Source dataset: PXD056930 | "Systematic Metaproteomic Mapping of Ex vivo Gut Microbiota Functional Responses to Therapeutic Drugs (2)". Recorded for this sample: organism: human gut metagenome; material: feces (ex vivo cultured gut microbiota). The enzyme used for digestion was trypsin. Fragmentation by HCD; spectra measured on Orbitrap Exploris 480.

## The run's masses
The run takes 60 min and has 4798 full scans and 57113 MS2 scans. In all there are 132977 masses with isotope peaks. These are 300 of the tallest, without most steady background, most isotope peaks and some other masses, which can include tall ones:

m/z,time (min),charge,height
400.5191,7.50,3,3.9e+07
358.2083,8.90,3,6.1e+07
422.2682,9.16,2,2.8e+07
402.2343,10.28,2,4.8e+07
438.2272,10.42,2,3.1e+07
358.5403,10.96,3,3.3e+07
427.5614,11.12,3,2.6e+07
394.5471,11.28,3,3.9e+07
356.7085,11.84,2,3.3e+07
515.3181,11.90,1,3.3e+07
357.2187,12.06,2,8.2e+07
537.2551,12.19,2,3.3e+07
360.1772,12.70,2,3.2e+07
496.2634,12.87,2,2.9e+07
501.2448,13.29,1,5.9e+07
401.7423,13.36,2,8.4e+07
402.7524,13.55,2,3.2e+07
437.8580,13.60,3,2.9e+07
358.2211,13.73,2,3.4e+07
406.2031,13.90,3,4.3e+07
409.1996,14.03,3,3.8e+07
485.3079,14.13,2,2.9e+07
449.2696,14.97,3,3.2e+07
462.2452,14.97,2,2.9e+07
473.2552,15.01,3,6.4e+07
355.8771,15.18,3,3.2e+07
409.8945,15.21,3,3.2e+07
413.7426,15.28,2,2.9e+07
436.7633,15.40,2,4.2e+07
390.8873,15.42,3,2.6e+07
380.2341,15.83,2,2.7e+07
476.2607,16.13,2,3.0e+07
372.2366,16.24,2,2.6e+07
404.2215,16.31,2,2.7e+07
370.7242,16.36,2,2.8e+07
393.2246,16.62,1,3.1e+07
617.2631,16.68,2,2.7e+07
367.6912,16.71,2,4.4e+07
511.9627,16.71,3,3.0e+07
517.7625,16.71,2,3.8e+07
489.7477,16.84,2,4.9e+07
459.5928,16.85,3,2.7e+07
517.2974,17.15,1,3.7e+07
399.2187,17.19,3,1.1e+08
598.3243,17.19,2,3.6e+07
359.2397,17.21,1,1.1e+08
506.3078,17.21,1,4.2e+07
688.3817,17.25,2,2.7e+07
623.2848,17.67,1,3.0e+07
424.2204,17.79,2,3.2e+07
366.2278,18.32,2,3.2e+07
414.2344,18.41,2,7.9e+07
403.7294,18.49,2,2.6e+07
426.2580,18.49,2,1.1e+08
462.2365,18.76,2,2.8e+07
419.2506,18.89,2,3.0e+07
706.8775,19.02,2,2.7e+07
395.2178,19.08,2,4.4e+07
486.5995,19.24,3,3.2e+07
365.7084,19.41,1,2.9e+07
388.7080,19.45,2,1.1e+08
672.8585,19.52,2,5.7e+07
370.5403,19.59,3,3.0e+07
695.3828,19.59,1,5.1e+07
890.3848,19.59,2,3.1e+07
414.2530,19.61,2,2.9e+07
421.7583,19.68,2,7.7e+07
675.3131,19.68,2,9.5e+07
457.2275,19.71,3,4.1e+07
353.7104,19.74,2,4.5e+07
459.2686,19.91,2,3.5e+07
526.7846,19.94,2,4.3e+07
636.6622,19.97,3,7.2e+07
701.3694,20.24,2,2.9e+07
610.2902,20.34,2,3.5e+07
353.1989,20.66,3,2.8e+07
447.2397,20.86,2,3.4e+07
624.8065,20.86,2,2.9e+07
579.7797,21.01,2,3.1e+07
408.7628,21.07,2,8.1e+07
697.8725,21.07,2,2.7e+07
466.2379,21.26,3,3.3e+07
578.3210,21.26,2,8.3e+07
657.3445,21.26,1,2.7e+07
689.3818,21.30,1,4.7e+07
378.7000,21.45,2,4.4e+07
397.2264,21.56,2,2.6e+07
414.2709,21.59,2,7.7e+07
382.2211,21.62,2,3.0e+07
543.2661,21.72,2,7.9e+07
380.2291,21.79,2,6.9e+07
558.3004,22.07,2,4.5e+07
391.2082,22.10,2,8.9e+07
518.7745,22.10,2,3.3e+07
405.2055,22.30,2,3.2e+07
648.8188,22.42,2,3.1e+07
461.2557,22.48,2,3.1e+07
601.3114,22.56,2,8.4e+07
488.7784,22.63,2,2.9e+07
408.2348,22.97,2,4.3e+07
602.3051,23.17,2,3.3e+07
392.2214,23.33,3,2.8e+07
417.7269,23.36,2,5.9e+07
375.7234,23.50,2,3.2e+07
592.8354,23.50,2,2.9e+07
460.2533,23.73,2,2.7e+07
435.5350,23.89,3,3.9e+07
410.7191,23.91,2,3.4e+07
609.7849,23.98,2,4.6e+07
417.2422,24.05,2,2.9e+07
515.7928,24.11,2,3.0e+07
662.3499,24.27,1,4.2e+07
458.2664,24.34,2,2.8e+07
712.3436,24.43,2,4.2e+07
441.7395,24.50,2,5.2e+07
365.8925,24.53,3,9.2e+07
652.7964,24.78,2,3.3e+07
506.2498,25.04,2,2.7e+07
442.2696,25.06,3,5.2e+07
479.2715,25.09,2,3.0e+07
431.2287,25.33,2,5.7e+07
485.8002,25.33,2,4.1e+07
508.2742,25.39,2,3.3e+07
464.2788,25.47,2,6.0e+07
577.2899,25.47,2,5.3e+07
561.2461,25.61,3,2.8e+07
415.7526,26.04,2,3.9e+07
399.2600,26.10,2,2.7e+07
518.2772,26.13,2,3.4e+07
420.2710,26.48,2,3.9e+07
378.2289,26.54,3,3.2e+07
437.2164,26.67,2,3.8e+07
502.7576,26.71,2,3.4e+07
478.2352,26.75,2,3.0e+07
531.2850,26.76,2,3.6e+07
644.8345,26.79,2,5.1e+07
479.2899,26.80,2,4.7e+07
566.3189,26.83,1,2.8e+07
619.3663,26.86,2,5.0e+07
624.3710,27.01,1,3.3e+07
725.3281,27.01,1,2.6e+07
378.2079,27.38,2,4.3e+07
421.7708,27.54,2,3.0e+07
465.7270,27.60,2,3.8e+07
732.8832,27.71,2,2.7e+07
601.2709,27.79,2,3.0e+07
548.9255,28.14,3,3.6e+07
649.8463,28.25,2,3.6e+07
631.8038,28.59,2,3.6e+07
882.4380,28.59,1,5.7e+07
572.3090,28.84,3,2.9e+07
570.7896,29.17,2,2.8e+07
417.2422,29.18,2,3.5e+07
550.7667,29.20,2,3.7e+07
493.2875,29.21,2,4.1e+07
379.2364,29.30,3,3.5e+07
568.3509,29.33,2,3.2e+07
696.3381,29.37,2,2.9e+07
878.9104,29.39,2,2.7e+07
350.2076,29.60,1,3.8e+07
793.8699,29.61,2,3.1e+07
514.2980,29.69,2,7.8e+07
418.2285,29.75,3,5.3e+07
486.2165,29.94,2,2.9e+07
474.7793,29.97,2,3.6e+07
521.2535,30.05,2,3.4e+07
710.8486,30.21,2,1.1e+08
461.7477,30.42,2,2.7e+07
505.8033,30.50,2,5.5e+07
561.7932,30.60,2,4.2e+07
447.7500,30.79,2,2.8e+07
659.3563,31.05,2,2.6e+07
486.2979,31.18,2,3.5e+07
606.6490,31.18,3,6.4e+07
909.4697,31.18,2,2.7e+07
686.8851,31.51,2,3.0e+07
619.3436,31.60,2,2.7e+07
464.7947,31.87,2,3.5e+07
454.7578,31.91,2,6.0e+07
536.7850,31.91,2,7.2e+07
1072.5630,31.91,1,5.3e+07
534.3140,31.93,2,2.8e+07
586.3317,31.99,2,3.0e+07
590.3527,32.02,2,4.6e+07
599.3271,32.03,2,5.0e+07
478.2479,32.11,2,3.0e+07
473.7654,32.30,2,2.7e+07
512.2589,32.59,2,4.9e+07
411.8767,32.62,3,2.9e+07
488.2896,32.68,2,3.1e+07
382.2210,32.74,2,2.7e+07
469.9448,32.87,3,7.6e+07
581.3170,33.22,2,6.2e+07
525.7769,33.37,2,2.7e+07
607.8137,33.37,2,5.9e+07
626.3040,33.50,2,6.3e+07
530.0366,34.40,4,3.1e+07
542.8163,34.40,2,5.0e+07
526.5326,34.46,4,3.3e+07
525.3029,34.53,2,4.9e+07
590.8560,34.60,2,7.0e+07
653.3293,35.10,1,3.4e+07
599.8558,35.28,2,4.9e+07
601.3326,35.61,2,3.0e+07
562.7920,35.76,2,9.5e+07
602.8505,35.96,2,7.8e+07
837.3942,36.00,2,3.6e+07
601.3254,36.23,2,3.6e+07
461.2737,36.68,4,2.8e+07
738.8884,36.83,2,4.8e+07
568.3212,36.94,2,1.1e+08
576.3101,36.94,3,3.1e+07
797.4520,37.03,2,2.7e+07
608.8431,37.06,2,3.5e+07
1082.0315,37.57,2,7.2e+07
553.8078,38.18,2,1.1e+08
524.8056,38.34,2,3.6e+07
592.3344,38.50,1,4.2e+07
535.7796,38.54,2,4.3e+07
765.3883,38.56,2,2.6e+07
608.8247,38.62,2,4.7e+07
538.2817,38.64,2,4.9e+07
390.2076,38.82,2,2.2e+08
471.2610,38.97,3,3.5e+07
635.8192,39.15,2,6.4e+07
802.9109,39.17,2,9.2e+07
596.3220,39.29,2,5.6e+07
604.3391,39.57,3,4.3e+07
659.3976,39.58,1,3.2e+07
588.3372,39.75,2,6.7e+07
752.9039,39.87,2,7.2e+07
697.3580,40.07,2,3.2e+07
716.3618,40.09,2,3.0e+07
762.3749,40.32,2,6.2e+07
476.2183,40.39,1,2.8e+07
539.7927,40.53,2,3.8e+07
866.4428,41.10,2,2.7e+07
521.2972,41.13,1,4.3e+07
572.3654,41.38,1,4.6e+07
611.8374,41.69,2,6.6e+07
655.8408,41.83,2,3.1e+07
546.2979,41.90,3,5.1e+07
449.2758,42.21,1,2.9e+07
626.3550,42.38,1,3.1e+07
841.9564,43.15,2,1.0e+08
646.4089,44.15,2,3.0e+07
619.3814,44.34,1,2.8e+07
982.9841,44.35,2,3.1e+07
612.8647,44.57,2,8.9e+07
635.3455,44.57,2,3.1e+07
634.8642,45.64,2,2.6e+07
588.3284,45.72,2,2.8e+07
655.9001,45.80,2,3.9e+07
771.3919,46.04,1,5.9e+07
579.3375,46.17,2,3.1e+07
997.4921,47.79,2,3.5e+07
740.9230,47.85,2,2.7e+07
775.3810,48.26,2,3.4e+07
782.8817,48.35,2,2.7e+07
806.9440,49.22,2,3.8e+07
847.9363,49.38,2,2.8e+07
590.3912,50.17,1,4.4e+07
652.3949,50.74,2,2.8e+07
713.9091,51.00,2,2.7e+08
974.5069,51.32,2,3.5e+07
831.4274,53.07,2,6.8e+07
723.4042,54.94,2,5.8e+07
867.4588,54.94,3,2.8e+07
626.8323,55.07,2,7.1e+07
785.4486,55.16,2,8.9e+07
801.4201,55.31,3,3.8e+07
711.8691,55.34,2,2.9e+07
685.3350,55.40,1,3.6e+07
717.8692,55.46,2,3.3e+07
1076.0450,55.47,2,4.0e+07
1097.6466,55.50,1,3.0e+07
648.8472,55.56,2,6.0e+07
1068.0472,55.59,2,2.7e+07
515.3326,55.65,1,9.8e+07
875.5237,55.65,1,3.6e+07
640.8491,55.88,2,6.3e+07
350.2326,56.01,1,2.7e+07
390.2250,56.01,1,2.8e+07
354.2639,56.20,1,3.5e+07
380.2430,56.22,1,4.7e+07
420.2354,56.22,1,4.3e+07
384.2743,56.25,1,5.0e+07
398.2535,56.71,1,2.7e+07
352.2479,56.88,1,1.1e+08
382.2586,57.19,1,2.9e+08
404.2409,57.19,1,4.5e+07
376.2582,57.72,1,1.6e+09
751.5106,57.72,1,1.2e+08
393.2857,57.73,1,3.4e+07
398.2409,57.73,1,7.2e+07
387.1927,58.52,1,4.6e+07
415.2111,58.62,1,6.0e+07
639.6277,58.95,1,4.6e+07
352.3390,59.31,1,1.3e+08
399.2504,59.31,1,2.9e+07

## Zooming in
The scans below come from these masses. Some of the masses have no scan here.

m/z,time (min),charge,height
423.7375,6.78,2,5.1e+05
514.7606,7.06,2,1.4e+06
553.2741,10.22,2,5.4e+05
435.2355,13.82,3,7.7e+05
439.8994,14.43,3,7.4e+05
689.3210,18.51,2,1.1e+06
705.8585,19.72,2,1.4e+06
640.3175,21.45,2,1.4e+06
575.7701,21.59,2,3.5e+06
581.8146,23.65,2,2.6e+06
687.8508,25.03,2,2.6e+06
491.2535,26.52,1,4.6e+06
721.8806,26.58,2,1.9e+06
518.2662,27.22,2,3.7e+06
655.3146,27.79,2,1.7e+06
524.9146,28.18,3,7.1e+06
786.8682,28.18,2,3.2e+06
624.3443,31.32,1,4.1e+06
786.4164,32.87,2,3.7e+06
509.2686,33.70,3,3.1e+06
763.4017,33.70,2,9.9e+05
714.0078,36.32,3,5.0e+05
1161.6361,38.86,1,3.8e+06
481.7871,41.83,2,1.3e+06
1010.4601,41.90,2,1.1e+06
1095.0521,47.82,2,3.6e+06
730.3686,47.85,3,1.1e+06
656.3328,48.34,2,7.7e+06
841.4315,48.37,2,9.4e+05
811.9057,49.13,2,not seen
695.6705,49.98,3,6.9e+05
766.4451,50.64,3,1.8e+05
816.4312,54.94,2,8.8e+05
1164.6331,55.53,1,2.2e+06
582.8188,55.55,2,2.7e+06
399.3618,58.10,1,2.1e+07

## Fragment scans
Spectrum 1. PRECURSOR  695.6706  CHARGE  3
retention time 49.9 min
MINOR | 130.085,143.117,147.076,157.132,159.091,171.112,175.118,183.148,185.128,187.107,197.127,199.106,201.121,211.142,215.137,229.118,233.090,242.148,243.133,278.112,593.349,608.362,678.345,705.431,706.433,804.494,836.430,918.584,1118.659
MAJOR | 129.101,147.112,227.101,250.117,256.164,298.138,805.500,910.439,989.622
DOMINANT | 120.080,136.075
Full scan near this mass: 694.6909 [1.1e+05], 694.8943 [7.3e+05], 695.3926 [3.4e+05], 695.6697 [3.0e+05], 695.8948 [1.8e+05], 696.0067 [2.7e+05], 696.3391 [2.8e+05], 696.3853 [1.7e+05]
Peptide: NYDGLQNDLDKMDGVFLK (tentative)
Fragment ions: 147.112 is y1, 278.112 is b2, 129.101 is y1-H2O, 130.085 is y1-NH3, 250.117 is a2, 120.080 is F immonium, 136.075 is Y immonium

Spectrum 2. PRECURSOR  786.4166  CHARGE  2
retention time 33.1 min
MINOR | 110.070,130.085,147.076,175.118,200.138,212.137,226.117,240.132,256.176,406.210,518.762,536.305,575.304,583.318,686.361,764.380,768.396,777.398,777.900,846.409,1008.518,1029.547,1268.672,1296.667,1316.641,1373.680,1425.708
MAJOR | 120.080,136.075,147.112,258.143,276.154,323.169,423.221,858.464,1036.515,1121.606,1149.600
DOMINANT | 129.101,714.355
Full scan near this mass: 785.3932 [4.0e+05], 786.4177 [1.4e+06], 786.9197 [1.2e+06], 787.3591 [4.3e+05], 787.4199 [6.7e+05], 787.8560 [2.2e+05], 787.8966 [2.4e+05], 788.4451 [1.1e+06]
Peptide: RVPETMPPQLFEK (confident)
Fragment ions: 147.112 is y1, 276.154 is y2, 423.221 is y3, 536.305 is y4, 858.464 is y7, 1316.641 is y11, 256.176 is b2, 583.318 is b5, 714.355 is b6, 406.210 is b7 2+, 1036.515 is b9, 518.762 is b9 2+, 1149.600 is b10, 575.304 is b10 2+, 1296.667 is b11, 1425.708 is b12, 129.101 is y1-H2O, 130.085 is y1-NH3, 258.143 is y2-H2O, 686.361 is a6, 1008.518 is a9, 1121.606 is a10, 1268.672 is a11, 777.398 is parent-H2O 2+, 777.900 is parent-NH3 2+, 226.117 is internal PQ, 323.169 is internal PPQ, 120.080 is F immonium

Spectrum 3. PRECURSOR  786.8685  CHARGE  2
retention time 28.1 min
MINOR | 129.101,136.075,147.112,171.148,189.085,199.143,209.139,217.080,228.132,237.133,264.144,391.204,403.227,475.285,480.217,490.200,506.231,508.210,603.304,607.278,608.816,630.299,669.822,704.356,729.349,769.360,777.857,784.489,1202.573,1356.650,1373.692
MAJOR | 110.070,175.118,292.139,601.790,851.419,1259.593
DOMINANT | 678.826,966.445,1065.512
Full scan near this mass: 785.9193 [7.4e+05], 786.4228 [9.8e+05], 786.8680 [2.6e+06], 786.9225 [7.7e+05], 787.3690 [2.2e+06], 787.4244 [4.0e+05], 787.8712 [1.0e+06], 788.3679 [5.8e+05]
Peptide: DTPGHVDFTAEVER (confident)
Fragment ions: 175.118 is y1, 403.227 is y3, 603.304 is y5, 704.356 is y6, 851.419 is y7, 966.445 is y8, 1065.512 is y9, 1202.573 is y10, 601.790 is y10 2+, 1259.593 is y11, 630.299 is y11 2+, 1356.650 is y12, 678.826 is y12 2+, 729.349 is y13 2+, 217.080 is b2, 508.210 is b5, 607.278 is b6, 669.822 is y12-H2O 2+, 490.200 is b5-H2O, 189.085 is a2, 480.217 is a5, 777.857 is parent-H2O 2+, 209.139 is internal HV-CO, 237.133 is internal HV, 292.139 is internal PGH, 391.204 is internal PGHV, 506.231 is internal PGHVD, 110.070 is H immonium

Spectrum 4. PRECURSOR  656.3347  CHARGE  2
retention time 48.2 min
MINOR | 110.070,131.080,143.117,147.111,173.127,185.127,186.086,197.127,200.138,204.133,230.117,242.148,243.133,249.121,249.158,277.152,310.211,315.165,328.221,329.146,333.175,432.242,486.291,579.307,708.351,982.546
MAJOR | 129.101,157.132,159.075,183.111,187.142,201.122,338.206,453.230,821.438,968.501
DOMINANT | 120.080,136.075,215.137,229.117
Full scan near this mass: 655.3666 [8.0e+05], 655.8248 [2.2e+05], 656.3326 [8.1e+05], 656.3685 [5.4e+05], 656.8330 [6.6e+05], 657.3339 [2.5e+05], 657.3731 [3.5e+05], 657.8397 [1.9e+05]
Peptide: TGGGAFLEFVEGK (confident)
Fragment ions: 147.111 is y1, 204.133 is y2, 333.175 is y3, 432.242 is y4, 579.307 is y5, 708.351 is y6, 821.438 is y7, 968.501 is y8, 159.075 is b2, 129.101 is y1-H2O, 315.165 is y3-H2O, 131.080 is a2, 186.086 is internal GGA, 120.080 is F immonium

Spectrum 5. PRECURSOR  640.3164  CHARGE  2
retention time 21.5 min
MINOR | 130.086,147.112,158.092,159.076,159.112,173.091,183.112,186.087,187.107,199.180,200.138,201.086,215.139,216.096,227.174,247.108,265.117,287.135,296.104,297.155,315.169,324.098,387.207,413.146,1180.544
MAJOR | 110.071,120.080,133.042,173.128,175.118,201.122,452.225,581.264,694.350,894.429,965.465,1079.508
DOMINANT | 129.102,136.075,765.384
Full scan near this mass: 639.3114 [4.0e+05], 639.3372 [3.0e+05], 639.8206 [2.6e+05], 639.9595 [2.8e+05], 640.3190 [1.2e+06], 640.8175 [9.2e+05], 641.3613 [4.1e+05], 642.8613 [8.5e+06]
Peptide: VTNAEAIEGGYR (confident)
Fragment ions: 175.118 is y1, 452.225 is y4, 581.264 is y5, 694.350 is y6, 765.384 is y7, 894.429 is y8, 965.465 is y9, 1079.508 is y10, 1180.544 is y11, 201.122 is b2, 315.169 is b3, 158.092 is y1-NH3, 183.112 is b2-H2O, 297.155 is b3-H2O, 173.128 is a2, 173.091 is internal AE-CO, 186.087 is internal NA, 201.086 is internal AE, 216.096 is internal TN, 287.135 is internal TNA, 136.075 is Y immonium

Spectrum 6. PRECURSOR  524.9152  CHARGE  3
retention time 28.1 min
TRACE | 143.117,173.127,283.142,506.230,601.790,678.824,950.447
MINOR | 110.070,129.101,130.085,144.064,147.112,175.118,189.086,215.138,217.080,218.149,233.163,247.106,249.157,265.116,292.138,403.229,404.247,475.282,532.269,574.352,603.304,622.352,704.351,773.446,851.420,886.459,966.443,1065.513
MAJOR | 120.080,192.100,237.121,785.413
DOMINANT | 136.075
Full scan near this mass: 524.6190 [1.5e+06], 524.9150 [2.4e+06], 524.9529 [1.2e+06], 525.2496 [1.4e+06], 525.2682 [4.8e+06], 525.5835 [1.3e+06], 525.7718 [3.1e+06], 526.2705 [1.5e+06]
The same neutral mass as scan 3, at another charge and at about the same time. The peaks in common include scan 3's y3, y5, y6, y7, y8, y9, y10 2+ and y12 2+.
Peptide: DTPGHVDFTAEVER (confident)
Fragment ions: 175.118 is y1, 403.229 is y3, 532.269 is y4, 603.304 is y5, 704.351 is y6, 851.420 is y7, 966.443 is y8, 1065.513 is y9, 601.790 is y10 2+, 678.824 is y12 2+, 217.080 is b2, 189.086 is a2, 292.138 is internal PGH, 506.230 is internal PGHVD, 110.070 is H immonium, 120.080 is F immonium

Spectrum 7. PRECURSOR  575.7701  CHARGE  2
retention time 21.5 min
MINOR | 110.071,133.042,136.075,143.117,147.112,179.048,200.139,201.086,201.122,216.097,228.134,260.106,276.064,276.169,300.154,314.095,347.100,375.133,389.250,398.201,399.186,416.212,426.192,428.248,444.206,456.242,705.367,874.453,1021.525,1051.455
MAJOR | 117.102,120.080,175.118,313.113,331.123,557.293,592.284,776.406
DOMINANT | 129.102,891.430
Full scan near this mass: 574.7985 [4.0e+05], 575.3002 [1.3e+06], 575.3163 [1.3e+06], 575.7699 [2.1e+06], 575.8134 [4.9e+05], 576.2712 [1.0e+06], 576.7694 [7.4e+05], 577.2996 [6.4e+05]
Peptide: VC(cam)DAINTAMR (confident)
Fragment ions: 175.118 is y1, 592.284 is y5, 705.367 is y6, 776.406 is y7, 891.430 is y8, 1051.455 is y9, 260.106 is b2, 375.133 is b3, 300.154 is internal DAI, 347.100 is internal C(cam)DA, 133.042 is C(cam) immonium

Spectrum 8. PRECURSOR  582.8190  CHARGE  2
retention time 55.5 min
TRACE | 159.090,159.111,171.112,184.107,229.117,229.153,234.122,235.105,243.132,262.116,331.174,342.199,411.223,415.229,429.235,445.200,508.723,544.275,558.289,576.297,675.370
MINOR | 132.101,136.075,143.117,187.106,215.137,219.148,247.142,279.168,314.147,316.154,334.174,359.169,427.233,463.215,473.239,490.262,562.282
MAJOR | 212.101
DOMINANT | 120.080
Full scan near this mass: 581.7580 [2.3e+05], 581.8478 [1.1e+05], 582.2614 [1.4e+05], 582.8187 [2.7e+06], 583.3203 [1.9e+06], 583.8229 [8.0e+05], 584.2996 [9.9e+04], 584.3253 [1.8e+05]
Peptide: VFSVEIPNFI (confident)
Fragment ions: 132.101 is y1, 279.168 is y2, 490.262 is y4, 247.142 is b2, 334.174 is b3, 562.282 is b5, 675.370 is b6, 473.239 is y4-NH3, 415.229 is b4-H2O, 544.275 is b5-H2O, 219.148 is a2, 159.111 is internal SV-CO, 184.107 is internal PN-CO, 187.106 is internal SV, 212.101 is internal PN, 215.137 is internal EI-CO, 229.117 is internal VE, 234.122 is internal NF-CO, 235.105 is internal FS, 243.132 is internal EI, 262.116 is internal NF, 342.199 is internal VEI, 359.169 is internal PNF, 463.215 is internal FSVE, 120.080 is F immonium

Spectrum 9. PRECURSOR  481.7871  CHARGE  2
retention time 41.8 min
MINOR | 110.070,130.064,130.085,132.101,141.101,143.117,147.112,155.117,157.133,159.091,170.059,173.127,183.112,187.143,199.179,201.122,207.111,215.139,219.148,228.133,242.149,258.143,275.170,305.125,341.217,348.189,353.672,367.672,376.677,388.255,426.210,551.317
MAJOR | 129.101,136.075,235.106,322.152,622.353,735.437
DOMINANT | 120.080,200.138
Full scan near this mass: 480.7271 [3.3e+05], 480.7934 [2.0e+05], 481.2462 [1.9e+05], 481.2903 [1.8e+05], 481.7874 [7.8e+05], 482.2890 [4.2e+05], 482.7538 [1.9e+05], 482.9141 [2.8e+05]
Peptide: NLLAYLQK (confident)
Fragment ions: 147.112 is y1, 275.170 is y2, 388.255 is y3, 551.317 is y4, 622.353 is y5, 735.437 is y6, 228.133 is b2, 341.217 is b3, 129.101 is y1-H2O, 130.085 is y1-NH3, 258.143 is y2-NH3, 200.138 is a2, 207.111 is internal AY-CO, 235.106 is internal AY, 242.149 is internal LQ, 348.189 is internal LAY, 136.075 is Y immonium

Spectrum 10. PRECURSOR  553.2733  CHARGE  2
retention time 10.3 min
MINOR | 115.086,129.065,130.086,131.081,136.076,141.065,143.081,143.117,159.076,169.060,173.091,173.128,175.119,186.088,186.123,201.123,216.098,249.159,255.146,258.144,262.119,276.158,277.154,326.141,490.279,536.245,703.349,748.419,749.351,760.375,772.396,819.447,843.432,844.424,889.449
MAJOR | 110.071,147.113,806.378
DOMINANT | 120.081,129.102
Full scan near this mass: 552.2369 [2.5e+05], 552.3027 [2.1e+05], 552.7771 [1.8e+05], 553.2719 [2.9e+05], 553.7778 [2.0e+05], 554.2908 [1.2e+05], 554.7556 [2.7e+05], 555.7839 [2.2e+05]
Peptide: GGGKGGSDFAPR (fairly confident)
Fragment ions: 175.119 is y1, 490.279 is y4, 749.351 is y7, 806.378 is y8, 255.146 is y2-NH3, 120.081 is F immonium

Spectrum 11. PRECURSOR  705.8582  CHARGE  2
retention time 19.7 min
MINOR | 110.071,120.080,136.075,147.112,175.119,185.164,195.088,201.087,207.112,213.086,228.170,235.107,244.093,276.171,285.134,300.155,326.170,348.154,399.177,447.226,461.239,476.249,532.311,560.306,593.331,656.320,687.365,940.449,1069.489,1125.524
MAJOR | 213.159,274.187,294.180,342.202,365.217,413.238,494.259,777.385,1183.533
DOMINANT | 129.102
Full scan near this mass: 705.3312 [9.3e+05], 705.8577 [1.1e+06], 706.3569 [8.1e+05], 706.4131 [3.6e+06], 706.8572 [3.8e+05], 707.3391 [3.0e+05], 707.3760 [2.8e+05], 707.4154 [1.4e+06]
Peptide: VKNEYPQYDVR (confident)
Fragment ions: 175.119 is y1, 274.187 is y2, 777.385 is y6, 940.449 is y7, 1069.489 is y8, 1183.533 is y9, 656.320 is y10 2+, 228.170 is b2, 136.075 is Y immonium

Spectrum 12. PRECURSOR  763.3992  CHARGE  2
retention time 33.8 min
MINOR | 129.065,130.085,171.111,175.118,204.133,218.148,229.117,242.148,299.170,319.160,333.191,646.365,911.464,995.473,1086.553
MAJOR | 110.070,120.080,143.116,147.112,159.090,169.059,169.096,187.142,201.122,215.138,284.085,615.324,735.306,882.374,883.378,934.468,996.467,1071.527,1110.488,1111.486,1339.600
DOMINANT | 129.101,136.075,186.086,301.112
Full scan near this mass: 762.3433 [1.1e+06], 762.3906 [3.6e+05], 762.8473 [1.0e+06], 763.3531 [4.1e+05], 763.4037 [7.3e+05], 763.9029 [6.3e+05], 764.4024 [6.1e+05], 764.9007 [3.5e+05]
Peptide: GIGNIHGVYPANWK (fairly confident)
Fragment ions: 147.112 is y1, 333.191 is y2, 615.324 is y5, 934.468 is y8, 1071.527 is y9, 171.111 is b2, 911.464 is b9, 129.101 is y1-H2O, 130.085 is y1-NH3, 143.116 is a2, 110.070 is H immonium, 136.075 is Y immonium, 159.090 is W immonium

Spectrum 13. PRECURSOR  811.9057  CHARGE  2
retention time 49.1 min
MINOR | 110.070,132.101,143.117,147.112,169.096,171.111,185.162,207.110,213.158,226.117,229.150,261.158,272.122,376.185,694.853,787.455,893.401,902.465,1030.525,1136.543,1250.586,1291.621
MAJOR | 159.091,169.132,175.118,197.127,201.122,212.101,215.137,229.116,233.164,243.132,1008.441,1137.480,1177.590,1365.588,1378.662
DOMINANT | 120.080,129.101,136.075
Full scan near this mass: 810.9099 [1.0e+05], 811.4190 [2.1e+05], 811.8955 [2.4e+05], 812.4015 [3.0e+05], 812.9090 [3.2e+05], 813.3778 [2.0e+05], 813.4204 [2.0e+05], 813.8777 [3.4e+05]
Peptide: YAPNFQDAWLLER (confident)
Fragment ions: 175.118 is y1, 902.465 is y7, 1030.525 is y8, 1177.590 is y9, 1291.621 is y10, 694.853 is y11 2+, 207.110 is a2, 120.080 is F immonium, 136.075 is Y immonium, 159.091 is W immonium

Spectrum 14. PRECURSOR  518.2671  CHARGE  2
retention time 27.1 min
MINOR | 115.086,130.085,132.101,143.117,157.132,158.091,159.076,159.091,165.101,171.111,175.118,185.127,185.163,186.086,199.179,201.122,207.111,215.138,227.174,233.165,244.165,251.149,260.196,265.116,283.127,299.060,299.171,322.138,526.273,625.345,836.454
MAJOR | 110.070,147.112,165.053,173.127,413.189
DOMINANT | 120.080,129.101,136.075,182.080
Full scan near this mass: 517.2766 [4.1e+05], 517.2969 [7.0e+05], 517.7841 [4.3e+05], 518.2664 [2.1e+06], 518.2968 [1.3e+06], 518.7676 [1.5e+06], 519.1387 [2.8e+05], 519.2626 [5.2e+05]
Peptide: FQHLVAGTY (confident)
Fragment ions: 182.080 is y1, 283.127 is y2, 413.189 is b3, 526.273 is b4, 625.345 is b5, 265.116 is y2-H2O, 322.138 is y3-H2O, 143.117 is internal VA-CO, 159.076 is internal GT, 171.111 is internal VA, 251.149 is internal HL, 110.070 is H immonium, 120.080 is F immonium, 136.075 is Y immonium

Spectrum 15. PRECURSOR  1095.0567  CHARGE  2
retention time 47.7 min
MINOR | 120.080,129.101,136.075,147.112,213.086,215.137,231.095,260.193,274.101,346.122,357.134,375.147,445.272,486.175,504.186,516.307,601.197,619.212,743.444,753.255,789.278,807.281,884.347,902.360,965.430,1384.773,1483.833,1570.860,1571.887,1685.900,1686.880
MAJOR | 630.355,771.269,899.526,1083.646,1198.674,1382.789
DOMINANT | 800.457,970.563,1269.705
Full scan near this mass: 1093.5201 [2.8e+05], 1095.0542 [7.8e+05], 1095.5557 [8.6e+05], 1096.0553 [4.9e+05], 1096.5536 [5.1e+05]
Peptide: SGETEDSTIADIAVGLNAGQIK (confident)
Fragment ions: 147.112 is y1, 260.193 is y2, 445.272 is y4, 516.307 is y5, 630.355 is y6, 743.444 is y7, 800.457 is y8, 899.526 is y9, 970.563 is y10, 1083.646 is y11, 1198.674 is y12, 1269.705 is y13, 1382.789 is y14, 1483.833 is y15, 1570.860 is y16, 1685.900 is y17, 274.101 is b3, 375.147 is b4, 504.186 is b5, 619.212 is b6, 807.281 is b8, 129.101 is y1-H2O, 357.134 is b4-H2O, 486.175 is b5-H2O, 601.197 is b6-H2O, 789.278 is b8-H2O, 902.360 is b9-H2O, 213.086 is internal ET-H2O, 215.137 is internal TI, 231.095 is internal ET, 346.122 is internal TED

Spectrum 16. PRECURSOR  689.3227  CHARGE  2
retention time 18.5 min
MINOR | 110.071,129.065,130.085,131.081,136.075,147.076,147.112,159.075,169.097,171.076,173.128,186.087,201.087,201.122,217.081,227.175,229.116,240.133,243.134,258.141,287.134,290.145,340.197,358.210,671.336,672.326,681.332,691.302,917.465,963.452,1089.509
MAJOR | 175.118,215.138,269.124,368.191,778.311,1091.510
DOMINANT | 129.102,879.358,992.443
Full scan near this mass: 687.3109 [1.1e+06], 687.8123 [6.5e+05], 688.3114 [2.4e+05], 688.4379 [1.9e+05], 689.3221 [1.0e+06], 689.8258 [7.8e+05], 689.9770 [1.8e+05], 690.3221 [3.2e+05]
Peptide: GAGTVLTC(cam)EQADR (confident)
Fragment ions: 175.118 is y1, 290.145 is y2, 778.311 is y6, 879.358 is y7, 992.443 is y8, 1091.510 is y9, 129.065 is b2, 186.087 is b3, 287.134 is b4, 269.124 is b4-H2O, 368.191 is b5-H2O, 131.081 is internal GT-CO, 159.075 is internal GT, 173.128 is internal TV-CO, 201.122 is internal TV, 215.138 is internal LT

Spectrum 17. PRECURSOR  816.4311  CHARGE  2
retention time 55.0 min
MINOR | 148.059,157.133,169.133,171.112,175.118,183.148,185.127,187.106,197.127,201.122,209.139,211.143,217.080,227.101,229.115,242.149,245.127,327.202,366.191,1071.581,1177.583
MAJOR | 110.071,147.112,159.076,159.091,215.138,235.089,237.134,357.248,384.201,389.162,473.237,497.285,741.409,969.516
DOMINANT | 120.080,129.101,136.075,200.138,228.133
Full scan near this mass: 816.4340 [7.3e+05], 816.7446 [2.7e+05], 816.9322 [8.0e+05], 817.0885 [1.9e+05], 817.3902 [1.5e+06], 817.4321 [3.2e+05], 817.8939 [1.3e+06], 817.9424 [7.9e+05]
Peptide: NIVQC(cam)LDDFGIPLK (fairly confident)
Fragment ions: 147.112 is y1, 357.248 is y3, 1177.583 is y10, 228.133 is b2, 327.202 is b3, 129.101 is y1-H2O, 200.138 is a2, 120.080 is F immonium

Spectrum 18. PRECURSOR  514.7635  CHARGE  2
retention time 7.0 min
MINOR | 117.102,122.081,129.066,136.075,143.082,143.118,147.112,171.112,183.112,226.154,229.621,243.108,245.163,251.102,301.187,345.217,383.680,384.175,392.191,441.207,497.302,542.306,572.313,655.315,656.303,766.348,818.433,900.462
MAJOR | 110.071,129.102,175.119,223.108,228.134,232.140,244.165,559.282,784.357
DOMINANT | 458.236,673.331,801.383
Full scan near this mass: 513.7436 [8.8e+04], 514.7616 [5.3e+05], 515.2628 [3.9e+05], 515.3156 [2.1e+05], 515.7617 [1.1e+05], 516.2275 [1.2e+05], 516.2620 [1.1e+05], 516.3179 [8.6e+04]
Peptide: GAVQNTPEGR (fairly confident)
Fragment ions: 175.119 is y1, 232.140 is y2, 458.236 is y4, 559.282 is y5, 673.331 is y6, 801.383 is y7, 900.462 is y8, 129.066 is b2, 228.134 is b3, 441.207 is y4-NH3, 655.315 is y6-H2O, 656.303 is y6-NH3, 784.357 is y7-NH3, 392.191 is y7-H2O 2+, 143.118 is internal AV-CO, 171.112 is internal AV, 243.108 is internal QN

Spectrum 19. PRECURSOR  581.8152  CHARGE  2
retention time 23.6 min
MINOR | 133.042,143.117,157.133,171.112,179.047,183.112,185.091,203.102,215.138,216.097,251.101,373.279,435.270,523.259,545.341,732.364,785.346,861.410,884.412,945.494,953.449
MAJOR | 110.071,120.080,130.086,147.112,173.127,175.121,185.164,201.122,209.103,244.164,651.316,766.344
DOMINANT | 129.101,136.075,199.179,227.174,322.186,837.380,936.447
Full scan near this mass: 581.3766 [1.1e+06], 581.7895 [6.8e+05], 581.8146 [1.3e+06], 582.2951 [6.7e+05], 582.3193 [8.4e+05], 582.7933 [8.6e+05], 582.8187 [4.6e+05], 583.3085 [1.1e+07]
Peptide: LLVADQYGQR (confident)
Fragment ions: 175.121 is y1, 523.259 is y4, 651.316 is y5, 766.344 is y6, 837.380 is y7, 936.447 is y8, 227.174 is b2, 199.179 is a2, 136.075 is Y immonium

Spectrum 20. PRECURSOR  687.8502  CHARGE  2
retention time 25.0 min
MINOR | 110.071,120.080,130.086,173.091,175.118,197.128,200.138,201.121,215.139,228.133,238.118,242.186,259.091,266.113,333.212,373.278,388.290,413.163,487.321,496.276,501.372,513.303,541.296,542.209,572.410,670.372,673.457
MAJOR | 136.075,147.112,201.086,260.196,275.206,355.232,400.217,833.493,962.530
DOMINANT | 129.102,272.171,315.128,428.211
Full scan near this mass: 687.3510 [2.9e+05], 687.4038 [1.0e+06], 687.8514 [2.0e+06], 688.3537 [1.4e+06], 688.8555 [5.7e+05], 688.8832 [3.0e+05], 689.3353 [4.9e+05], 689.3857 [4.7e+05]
Peptide: (pyro)-QTAEEC(cam)TALLKK (confident)
Fragment ions: 147.112 is y1, 275.206 is y2, 388.290 is y3, 501.372 is y4, 572.410 is y5, 673.457 is y6, 833.493 is y7, 962.530 is y8, 413.163 is b4, 542.209 is b5, 129.102 is y1-H2O, 130.086 is y1-NH3, 266.113 is b3-H2O

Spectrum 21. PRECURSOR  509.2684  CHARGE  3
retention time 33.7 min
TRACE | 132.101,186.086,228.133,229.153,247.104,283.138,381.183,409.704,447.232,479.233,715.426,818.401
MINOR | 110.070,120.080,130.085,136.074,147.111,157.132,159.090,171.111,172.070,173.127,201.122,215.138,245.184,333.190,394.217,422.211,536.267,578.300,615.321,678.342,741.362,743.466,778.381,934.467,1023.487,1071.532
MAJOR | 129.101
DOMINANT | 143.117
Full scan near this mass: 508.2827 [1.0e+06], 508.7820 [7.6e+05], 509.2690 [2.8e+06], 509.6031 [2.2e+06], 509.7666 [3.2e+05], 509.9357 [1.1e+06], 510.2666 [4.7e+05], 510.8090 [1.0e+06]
Same neutral mass as scan 12, at another charge and at about the same time. The peaks in common include that scan's b2, y1, y2, y5, y8 and y9.
Peptide: GIGNIHGVYPANWK (confident)
Fragment ions: 147.111 is y1, 333.190 is y2, 447.232 is y3, 615.321 is y5, 778.381 is y6, 934.467 is y8, 1071.532 is y9, 536.267 is y9 2+, 678.342 is y12 2+, 171.111 is b2, 228.133 is b3, 129.101 is y1-H2O, 130.085 is y1-NH3, 381.183 is y6-NH3 2+, 143.117 is a2, 172.070 is internal GN, 186.086 is internal AN, 283.138 is internal PAN, 422.211 is internal GNIH, 110.070 is H immonium, 136.074 is Y immonium, 159.090 is W immonium

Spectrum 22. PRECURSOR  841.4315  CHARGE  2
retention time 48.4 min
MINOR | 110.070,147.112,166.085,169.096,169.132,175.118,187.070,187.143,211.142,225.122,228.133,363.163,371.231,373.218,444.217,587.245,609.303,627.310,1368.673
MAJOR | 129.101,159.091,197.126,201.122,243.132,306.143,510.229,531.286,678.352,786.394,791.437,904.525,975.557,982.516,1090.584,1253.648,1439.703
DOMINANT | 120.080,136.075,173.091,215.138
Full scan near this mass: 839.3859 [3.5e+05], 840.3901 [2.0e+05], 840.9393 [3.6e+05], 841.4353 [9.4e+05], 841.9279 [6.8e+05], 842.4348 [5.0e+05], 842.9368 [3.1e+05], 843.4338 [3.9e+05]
Peptide: ELADYDAIIFGTPTR (fairly confident)
Fragment ions: 175.118 is y1, 373.218 is y3, 531.286 is y5, 678.352 is y6, 791.437 is y7, 904.525 is y8, 975.557 is y9, 1090.584 is y10, 1253.648 is y11, 1368.673 is y12, 1439.703 is y13, 243.132 is b2, 225.122 is b2-H2O, 215.138 is a2, 187.070 is internal AD, 306.143 is internal FGT, 120.080 is F immonium, 136.075 is Y immonium

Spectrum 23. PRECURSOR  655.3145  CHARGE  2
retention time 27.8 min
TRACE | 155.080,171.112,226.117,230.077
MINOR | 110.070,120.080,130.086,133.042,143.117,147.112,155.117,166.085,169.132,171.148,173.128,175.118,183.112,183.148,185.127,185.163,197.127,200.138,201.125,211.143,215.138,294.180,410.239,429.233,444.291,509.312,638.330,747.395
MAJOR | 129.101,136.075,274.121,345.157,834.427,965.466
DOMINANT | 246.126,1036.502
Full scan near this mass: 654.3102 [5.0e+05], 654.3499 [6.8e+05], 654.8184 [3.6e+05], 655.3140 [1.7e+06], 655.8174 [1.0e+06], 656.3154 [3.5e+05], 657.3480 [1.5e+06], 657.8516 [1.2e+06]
Peptide: C(cam)IAMSSTDGLVR (confident)
Fragment ions: 175.118 is y1, 444.291 is y4, 747.395 is y7, 834.427 is y8, 965.466 is y9, 1036.502 is y10, 274.121 is b2, 345.157 is b3, 133.042 is a1, 246.126 is a2, 143.117 is internal GL-CO, 171.112 is internal GL, 185.127 is internal IA

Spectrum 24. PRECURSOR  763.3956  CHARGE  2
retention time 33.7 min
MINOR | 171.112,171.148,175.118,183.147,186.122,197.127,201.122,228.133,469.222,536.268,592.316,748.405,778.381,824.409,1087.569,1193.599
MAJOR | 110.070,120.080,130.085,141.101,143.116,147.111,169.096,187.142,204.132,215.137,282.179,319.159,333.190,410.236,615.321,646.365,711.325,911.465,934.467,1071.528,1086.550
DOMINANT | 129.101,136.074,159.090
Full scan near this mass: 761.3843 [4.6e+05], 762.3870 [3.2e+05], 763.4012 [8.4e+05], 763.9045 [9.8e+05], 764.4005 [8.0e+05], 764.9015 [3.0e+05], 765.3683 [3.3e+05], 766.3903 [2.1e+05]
Same neutral mass as scan 21, at another charge and at about the same time. Shared peaks include that scan's b3, y1, y2, y5, y6, y8, y9 and y9 2+.
Peptide: GIGNIHGVYPANWK (confident)
Fragment ions: 147.111 is y1, 333.190 is y2, 615.321 is y5, 778.381 is y6, 934.467 is y8, 1071.528 is y9, 536.268 is y9 2+, 171.112 is b2, 228.133 is b3, 592.316 is b6, 748.405 is b8, 911.465 is b9, 1193.599 is b12, 129.101 is y1-H2O, 130.085 is y1-NH3, 143.116 is a2, 141.101 is internal PA-CO, 169.096 is internal PA, 110.070 is H immonium, 136.074 is Y immonium, 159.090 is W immonium

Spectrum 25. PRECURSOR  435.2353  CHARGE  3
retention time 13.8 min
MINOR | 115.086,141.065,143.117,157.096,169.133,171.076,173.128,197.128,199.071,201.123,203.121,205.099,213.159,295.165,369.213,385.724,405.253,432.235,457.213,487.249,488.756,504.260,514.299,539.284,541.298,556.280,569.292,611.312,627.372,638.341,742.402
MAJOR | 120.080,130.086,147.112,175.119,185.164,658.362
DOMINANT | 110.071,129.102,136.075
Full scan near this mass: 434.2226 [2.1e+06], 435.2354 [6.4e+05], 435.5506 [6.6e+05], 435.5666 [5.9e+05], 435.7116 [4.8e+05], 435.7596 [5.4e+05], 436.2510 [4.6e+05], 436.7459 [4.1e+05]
Peptide: RFQHPVAGTYK (confident)
Fragment ions: 147.112 is y1, 539.284 is y5, 638.341 is y6, 432.235 is b3, 569.292 is b4, 129.102 is y1-H2O, 130.086 is y1-NH3, 488.756 is b9-H2O 2+, 541.298 is a4, 110.071 is H immonium, 120.080 is F immonium, 136.075 is Y immonium

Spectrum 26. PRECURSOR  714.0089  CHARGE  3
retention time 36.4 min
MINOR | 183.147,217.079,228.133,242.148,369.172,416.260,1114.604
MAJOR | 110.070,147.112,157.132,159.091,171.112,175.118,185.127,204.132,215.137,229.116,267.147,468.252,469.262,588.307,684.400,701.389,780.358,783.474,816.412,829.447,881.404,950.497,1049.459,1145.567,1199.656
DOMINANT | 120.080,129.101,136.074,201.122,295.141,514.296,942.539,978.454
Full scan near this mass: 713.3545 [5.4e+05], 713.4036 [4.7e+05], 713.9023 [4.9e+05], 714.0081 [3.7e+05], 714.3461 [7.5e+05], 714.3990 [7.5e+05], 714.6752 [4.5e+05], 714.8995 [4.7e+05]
Peptide: LASTHFYDNLPTTGNEFGR (fairly confident)
Fragment ions: 175.118 is y1, 780.358 is y7, 881.404 is y8, 978.454 is y9, 185.127 is b2, 1049.459 is b9, 157.132 is a2, 110.070 is H immonium, 120.080 is F immonium, 136.074 is Y immonium

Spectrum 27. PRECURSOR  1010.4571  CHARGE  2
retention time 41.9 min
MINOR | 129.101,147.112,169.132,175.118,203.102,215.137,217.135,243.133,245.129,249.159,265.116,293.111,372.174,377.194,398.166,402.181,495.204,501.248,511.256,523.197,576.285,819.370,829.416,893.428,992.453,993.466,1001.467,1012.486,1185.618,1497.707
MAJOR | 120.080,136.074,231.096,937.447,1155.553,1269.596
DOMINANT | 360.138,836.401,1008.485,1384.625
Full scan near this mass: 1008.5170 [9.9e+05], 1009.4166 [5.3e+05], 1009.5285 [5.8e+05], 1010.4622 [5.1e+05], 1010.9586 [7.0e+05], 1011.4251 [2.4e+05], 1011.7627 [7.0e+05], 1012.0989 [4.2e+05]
Peptide: TEEYIDNFATPYQAAMR (confident)
Fragment ions: 175.118 is y1, 377.194 is y3, 576.285 is y5, 836.401 is y7, 937.447 is y8, 1008.485 is y9, 1155.553 is y10, 1269.596 is y11, 1384.625 is y12, 1497.707 is y13, 231.096 is b2, 360.138 is b3, 523.197 is b4, 819.370 is y7-NH3, 203.102 is a2, 495.204 is a4, 265.116 is internal EY-CO, 293.111 is internal EY, 402.181 is internal QAAM, 120.080 is F immonium, 136.074 is Y immonium

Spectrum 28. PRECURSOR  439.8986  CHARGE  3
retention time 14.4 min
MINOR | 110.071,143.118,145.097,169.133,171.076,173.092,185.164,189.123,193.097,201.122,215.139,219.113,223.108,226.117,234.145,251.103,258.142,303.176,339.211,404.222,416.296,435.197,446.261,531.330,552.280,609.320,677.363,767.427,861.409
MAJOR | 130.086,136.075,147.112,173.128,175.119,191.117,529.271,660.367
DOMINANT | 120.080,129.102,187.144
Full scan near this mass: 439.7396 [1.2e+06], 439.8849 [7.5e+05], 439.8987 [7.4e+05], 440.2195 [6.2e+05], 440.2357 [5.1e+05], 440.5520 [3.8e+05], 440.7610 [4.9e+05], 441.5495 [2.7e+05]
Peptide: TLNKDHYGLEK (confident)
Fragment ions: 147.112 is y1, 446.261 is y4, 609.320 is y5, 861.409 is y7, 552.280 is y9 2+, 215.139 is b2, 129.102 is y1-H2O, 130.086 is y1-NH3, 258.142 is y2-H2O, 187.144 is a2, 110.071 is H immonium, 136.075 is Y immonium

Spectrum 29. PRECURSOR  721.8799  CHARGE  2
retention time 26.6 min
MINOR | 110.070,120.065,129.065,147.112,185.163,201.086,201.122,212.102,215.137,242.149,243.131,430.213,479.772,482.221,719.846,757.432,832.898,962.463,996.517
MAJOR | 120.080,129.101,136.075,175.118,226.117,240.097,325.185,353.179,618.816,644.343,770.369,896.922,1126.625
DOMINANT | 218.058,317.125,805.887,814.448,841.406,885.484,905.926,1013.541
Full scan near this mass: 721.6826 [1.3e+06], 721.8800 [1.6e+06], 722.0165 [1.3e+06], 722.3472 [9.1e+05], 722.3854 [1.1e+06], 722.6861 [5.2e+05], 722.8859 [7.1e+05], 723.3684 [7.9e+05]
Peptide: GC(cam)VIQAGLGQNVAR (confident)
Fragment ions: 175.118 is y1, 644.343 is y6, 757.432 is y7, 814.448 is y8, 885.484 is y9, 1013.541 is y10, 1126.625 is y11, 218.058 is b2, 317.125 is b3, 430.213 is b4, 996.517 is y10-NH3, 242.149 is internal AGL

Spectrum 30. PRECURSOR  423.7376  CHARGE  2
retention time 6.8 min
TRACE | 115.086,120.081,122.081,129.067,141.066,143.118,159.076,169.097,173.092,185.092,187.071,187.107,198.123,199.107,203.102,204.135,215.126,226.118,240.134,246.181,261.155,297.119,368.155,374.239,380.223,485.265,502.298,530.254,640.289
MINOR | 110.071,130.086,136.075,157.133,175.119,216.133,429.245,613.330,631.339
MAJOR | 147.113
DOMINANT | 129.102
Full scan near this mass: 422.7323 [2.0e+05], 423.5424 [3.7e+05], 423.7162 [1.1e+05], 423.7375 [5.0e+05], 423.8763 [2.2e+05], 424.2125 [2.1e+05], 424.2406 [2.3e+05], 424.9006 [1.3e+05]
Peptide: SKEQGAVK (confident)
Fragment ions: 147.113 is y1, 246.181 is y2, 374.239 is y4, 502.298 is y5, 631.339 is y6, 380.223 is y7 2+, 216.133 is b2, 530.254 is b5, 129.102 is y1-H2O, 130.086 is y1-NH3, 613.330 is y6-H2O, 198.123 is b2-H2O, 199.107 is b2-NH3

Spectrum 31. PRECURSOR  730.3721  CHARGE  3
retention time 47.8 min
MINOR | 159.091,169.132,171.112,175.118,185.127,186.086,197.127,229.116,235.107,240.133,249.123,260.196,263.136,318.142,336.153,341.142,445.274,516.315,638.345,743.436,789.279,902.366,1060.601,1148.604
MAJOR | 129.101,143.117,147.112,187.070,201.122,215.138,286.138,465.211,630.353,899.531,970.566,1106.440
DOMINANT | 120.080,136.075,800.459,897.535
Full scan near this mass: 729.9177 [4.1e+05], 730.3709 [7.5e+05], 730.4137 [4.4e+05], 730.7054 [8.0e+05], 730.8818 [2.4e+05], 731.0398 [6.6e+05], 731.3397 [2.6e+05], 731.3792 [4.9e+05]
The same neutral mass as scan 15, at another charge and at about the same time. The peaks in common include scan 15's y2, y4, y5, y6, y7, y8, y9 and y10.
Peptide: SGETEDSTIADIAVGLNAGQIK (fairly confident)
Fragment ions: 147.112 is y1, 260.196 is y2, 445.274 is y4, 516.315 is y5, 630.353 is y6, 743.436 is y7, 800.459 is y8, 899.531 is y9, 970.566 is y10, 1106.440 is b11, 129.101 is y1-H2O, 789.279 is b8-H2O, 902.366 is b9-H2O

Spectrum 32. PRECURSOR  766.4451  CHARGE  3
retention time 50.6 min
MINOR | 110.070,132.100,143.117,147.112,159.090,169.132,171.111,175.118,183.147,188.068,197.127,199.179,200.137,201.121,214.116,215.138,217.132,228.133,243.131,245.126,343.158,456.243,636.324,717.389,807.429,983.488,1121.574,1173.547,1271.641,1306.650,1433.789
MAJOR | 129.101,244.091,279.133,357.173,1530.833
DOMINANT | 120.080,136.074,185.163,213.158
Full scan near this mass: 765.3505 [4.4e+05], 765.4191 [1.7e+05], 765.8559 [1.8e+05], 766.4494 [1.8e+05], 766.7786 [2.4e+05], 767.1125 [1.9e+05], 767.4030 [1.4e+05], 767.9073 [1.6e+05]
Peptide: VIVNEIVPPEAGYINTIISKK (tentative)
Fragment ions: 147.112 is y1, 1433.789 is y13, 717.389 is y13 2+, 1530.833 is y14, 213.158 is b2, 129.101 is y1-H2O, 185.163 is a2, 343.158 is internal VNE, 357.173 is internal NEI, 456.243 is internal IVNE, 136.074 is Y immonium

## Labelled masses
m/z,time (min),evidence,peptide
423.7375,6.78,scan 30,SKEQGAVK
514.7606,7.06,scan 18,GAVQNTPEGR
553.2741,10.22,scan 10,GGGKGGSDFAPR
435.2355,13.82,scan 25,RFQHPVAGTYK
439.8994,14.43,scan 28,TLNKDHYGLEK
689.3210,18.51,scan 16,GAGTVLTC(cam)EQADR
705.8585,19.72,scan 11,VKNEYPQYDVR
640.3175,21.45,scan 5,VTNAEAIEGGYR
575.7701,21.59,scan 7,VC(cam)DAINTAMR
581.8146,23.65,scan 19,LLVADQYGQR
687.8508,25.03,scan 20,(pyro)-QTAEEC(cam)TALLKK
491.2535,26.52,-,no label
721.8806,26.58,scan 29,GC(cam)VIQAGLGQNVAR
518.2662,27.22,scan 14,FQHLVAGTY
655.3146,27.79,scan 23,C(cam)IAMSSTDGLVR
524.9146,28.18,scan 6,DTPGHVDFTAEVER
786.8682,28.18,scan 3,DTPGHVDFTAEVER
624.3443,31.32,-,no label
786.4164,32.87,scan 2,RVPETMPPQLFEK
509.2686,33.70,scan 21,GIGNIHGVYPANWK
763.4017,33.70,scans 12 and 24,GIGNIHGVYPANWK
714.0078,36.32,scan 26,LASTHFYDNLPTTGNEFGR
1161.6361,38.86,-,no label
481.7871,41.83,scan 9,NLLAYLQK
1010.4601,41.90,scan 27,TEEYIDNFATPYQAAMR
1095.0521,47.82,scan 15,SGETEDSTIADIAVGLNAGQIK
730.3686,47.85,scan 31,SGETEDSTIADIAVGLNAGQIK
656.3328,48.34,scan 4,TGGGAFLEFVEGK
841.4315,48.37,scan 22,ELADYDAIIFGTPTR
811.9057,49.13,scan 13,YAPNFQDAWLLER
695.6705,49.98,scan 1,NYDGLQNDLDKMDGVFLK (uncertain)
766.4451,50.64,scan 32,VIVNEIVPPEAGYINTIISKK (uncertain)
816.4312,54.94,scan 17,NIVQC(cam)LDDFGIPLK
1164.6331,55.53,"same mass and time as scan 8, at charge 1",VFSVEIPNFI
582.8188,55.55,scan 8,VFSVEIPNFI
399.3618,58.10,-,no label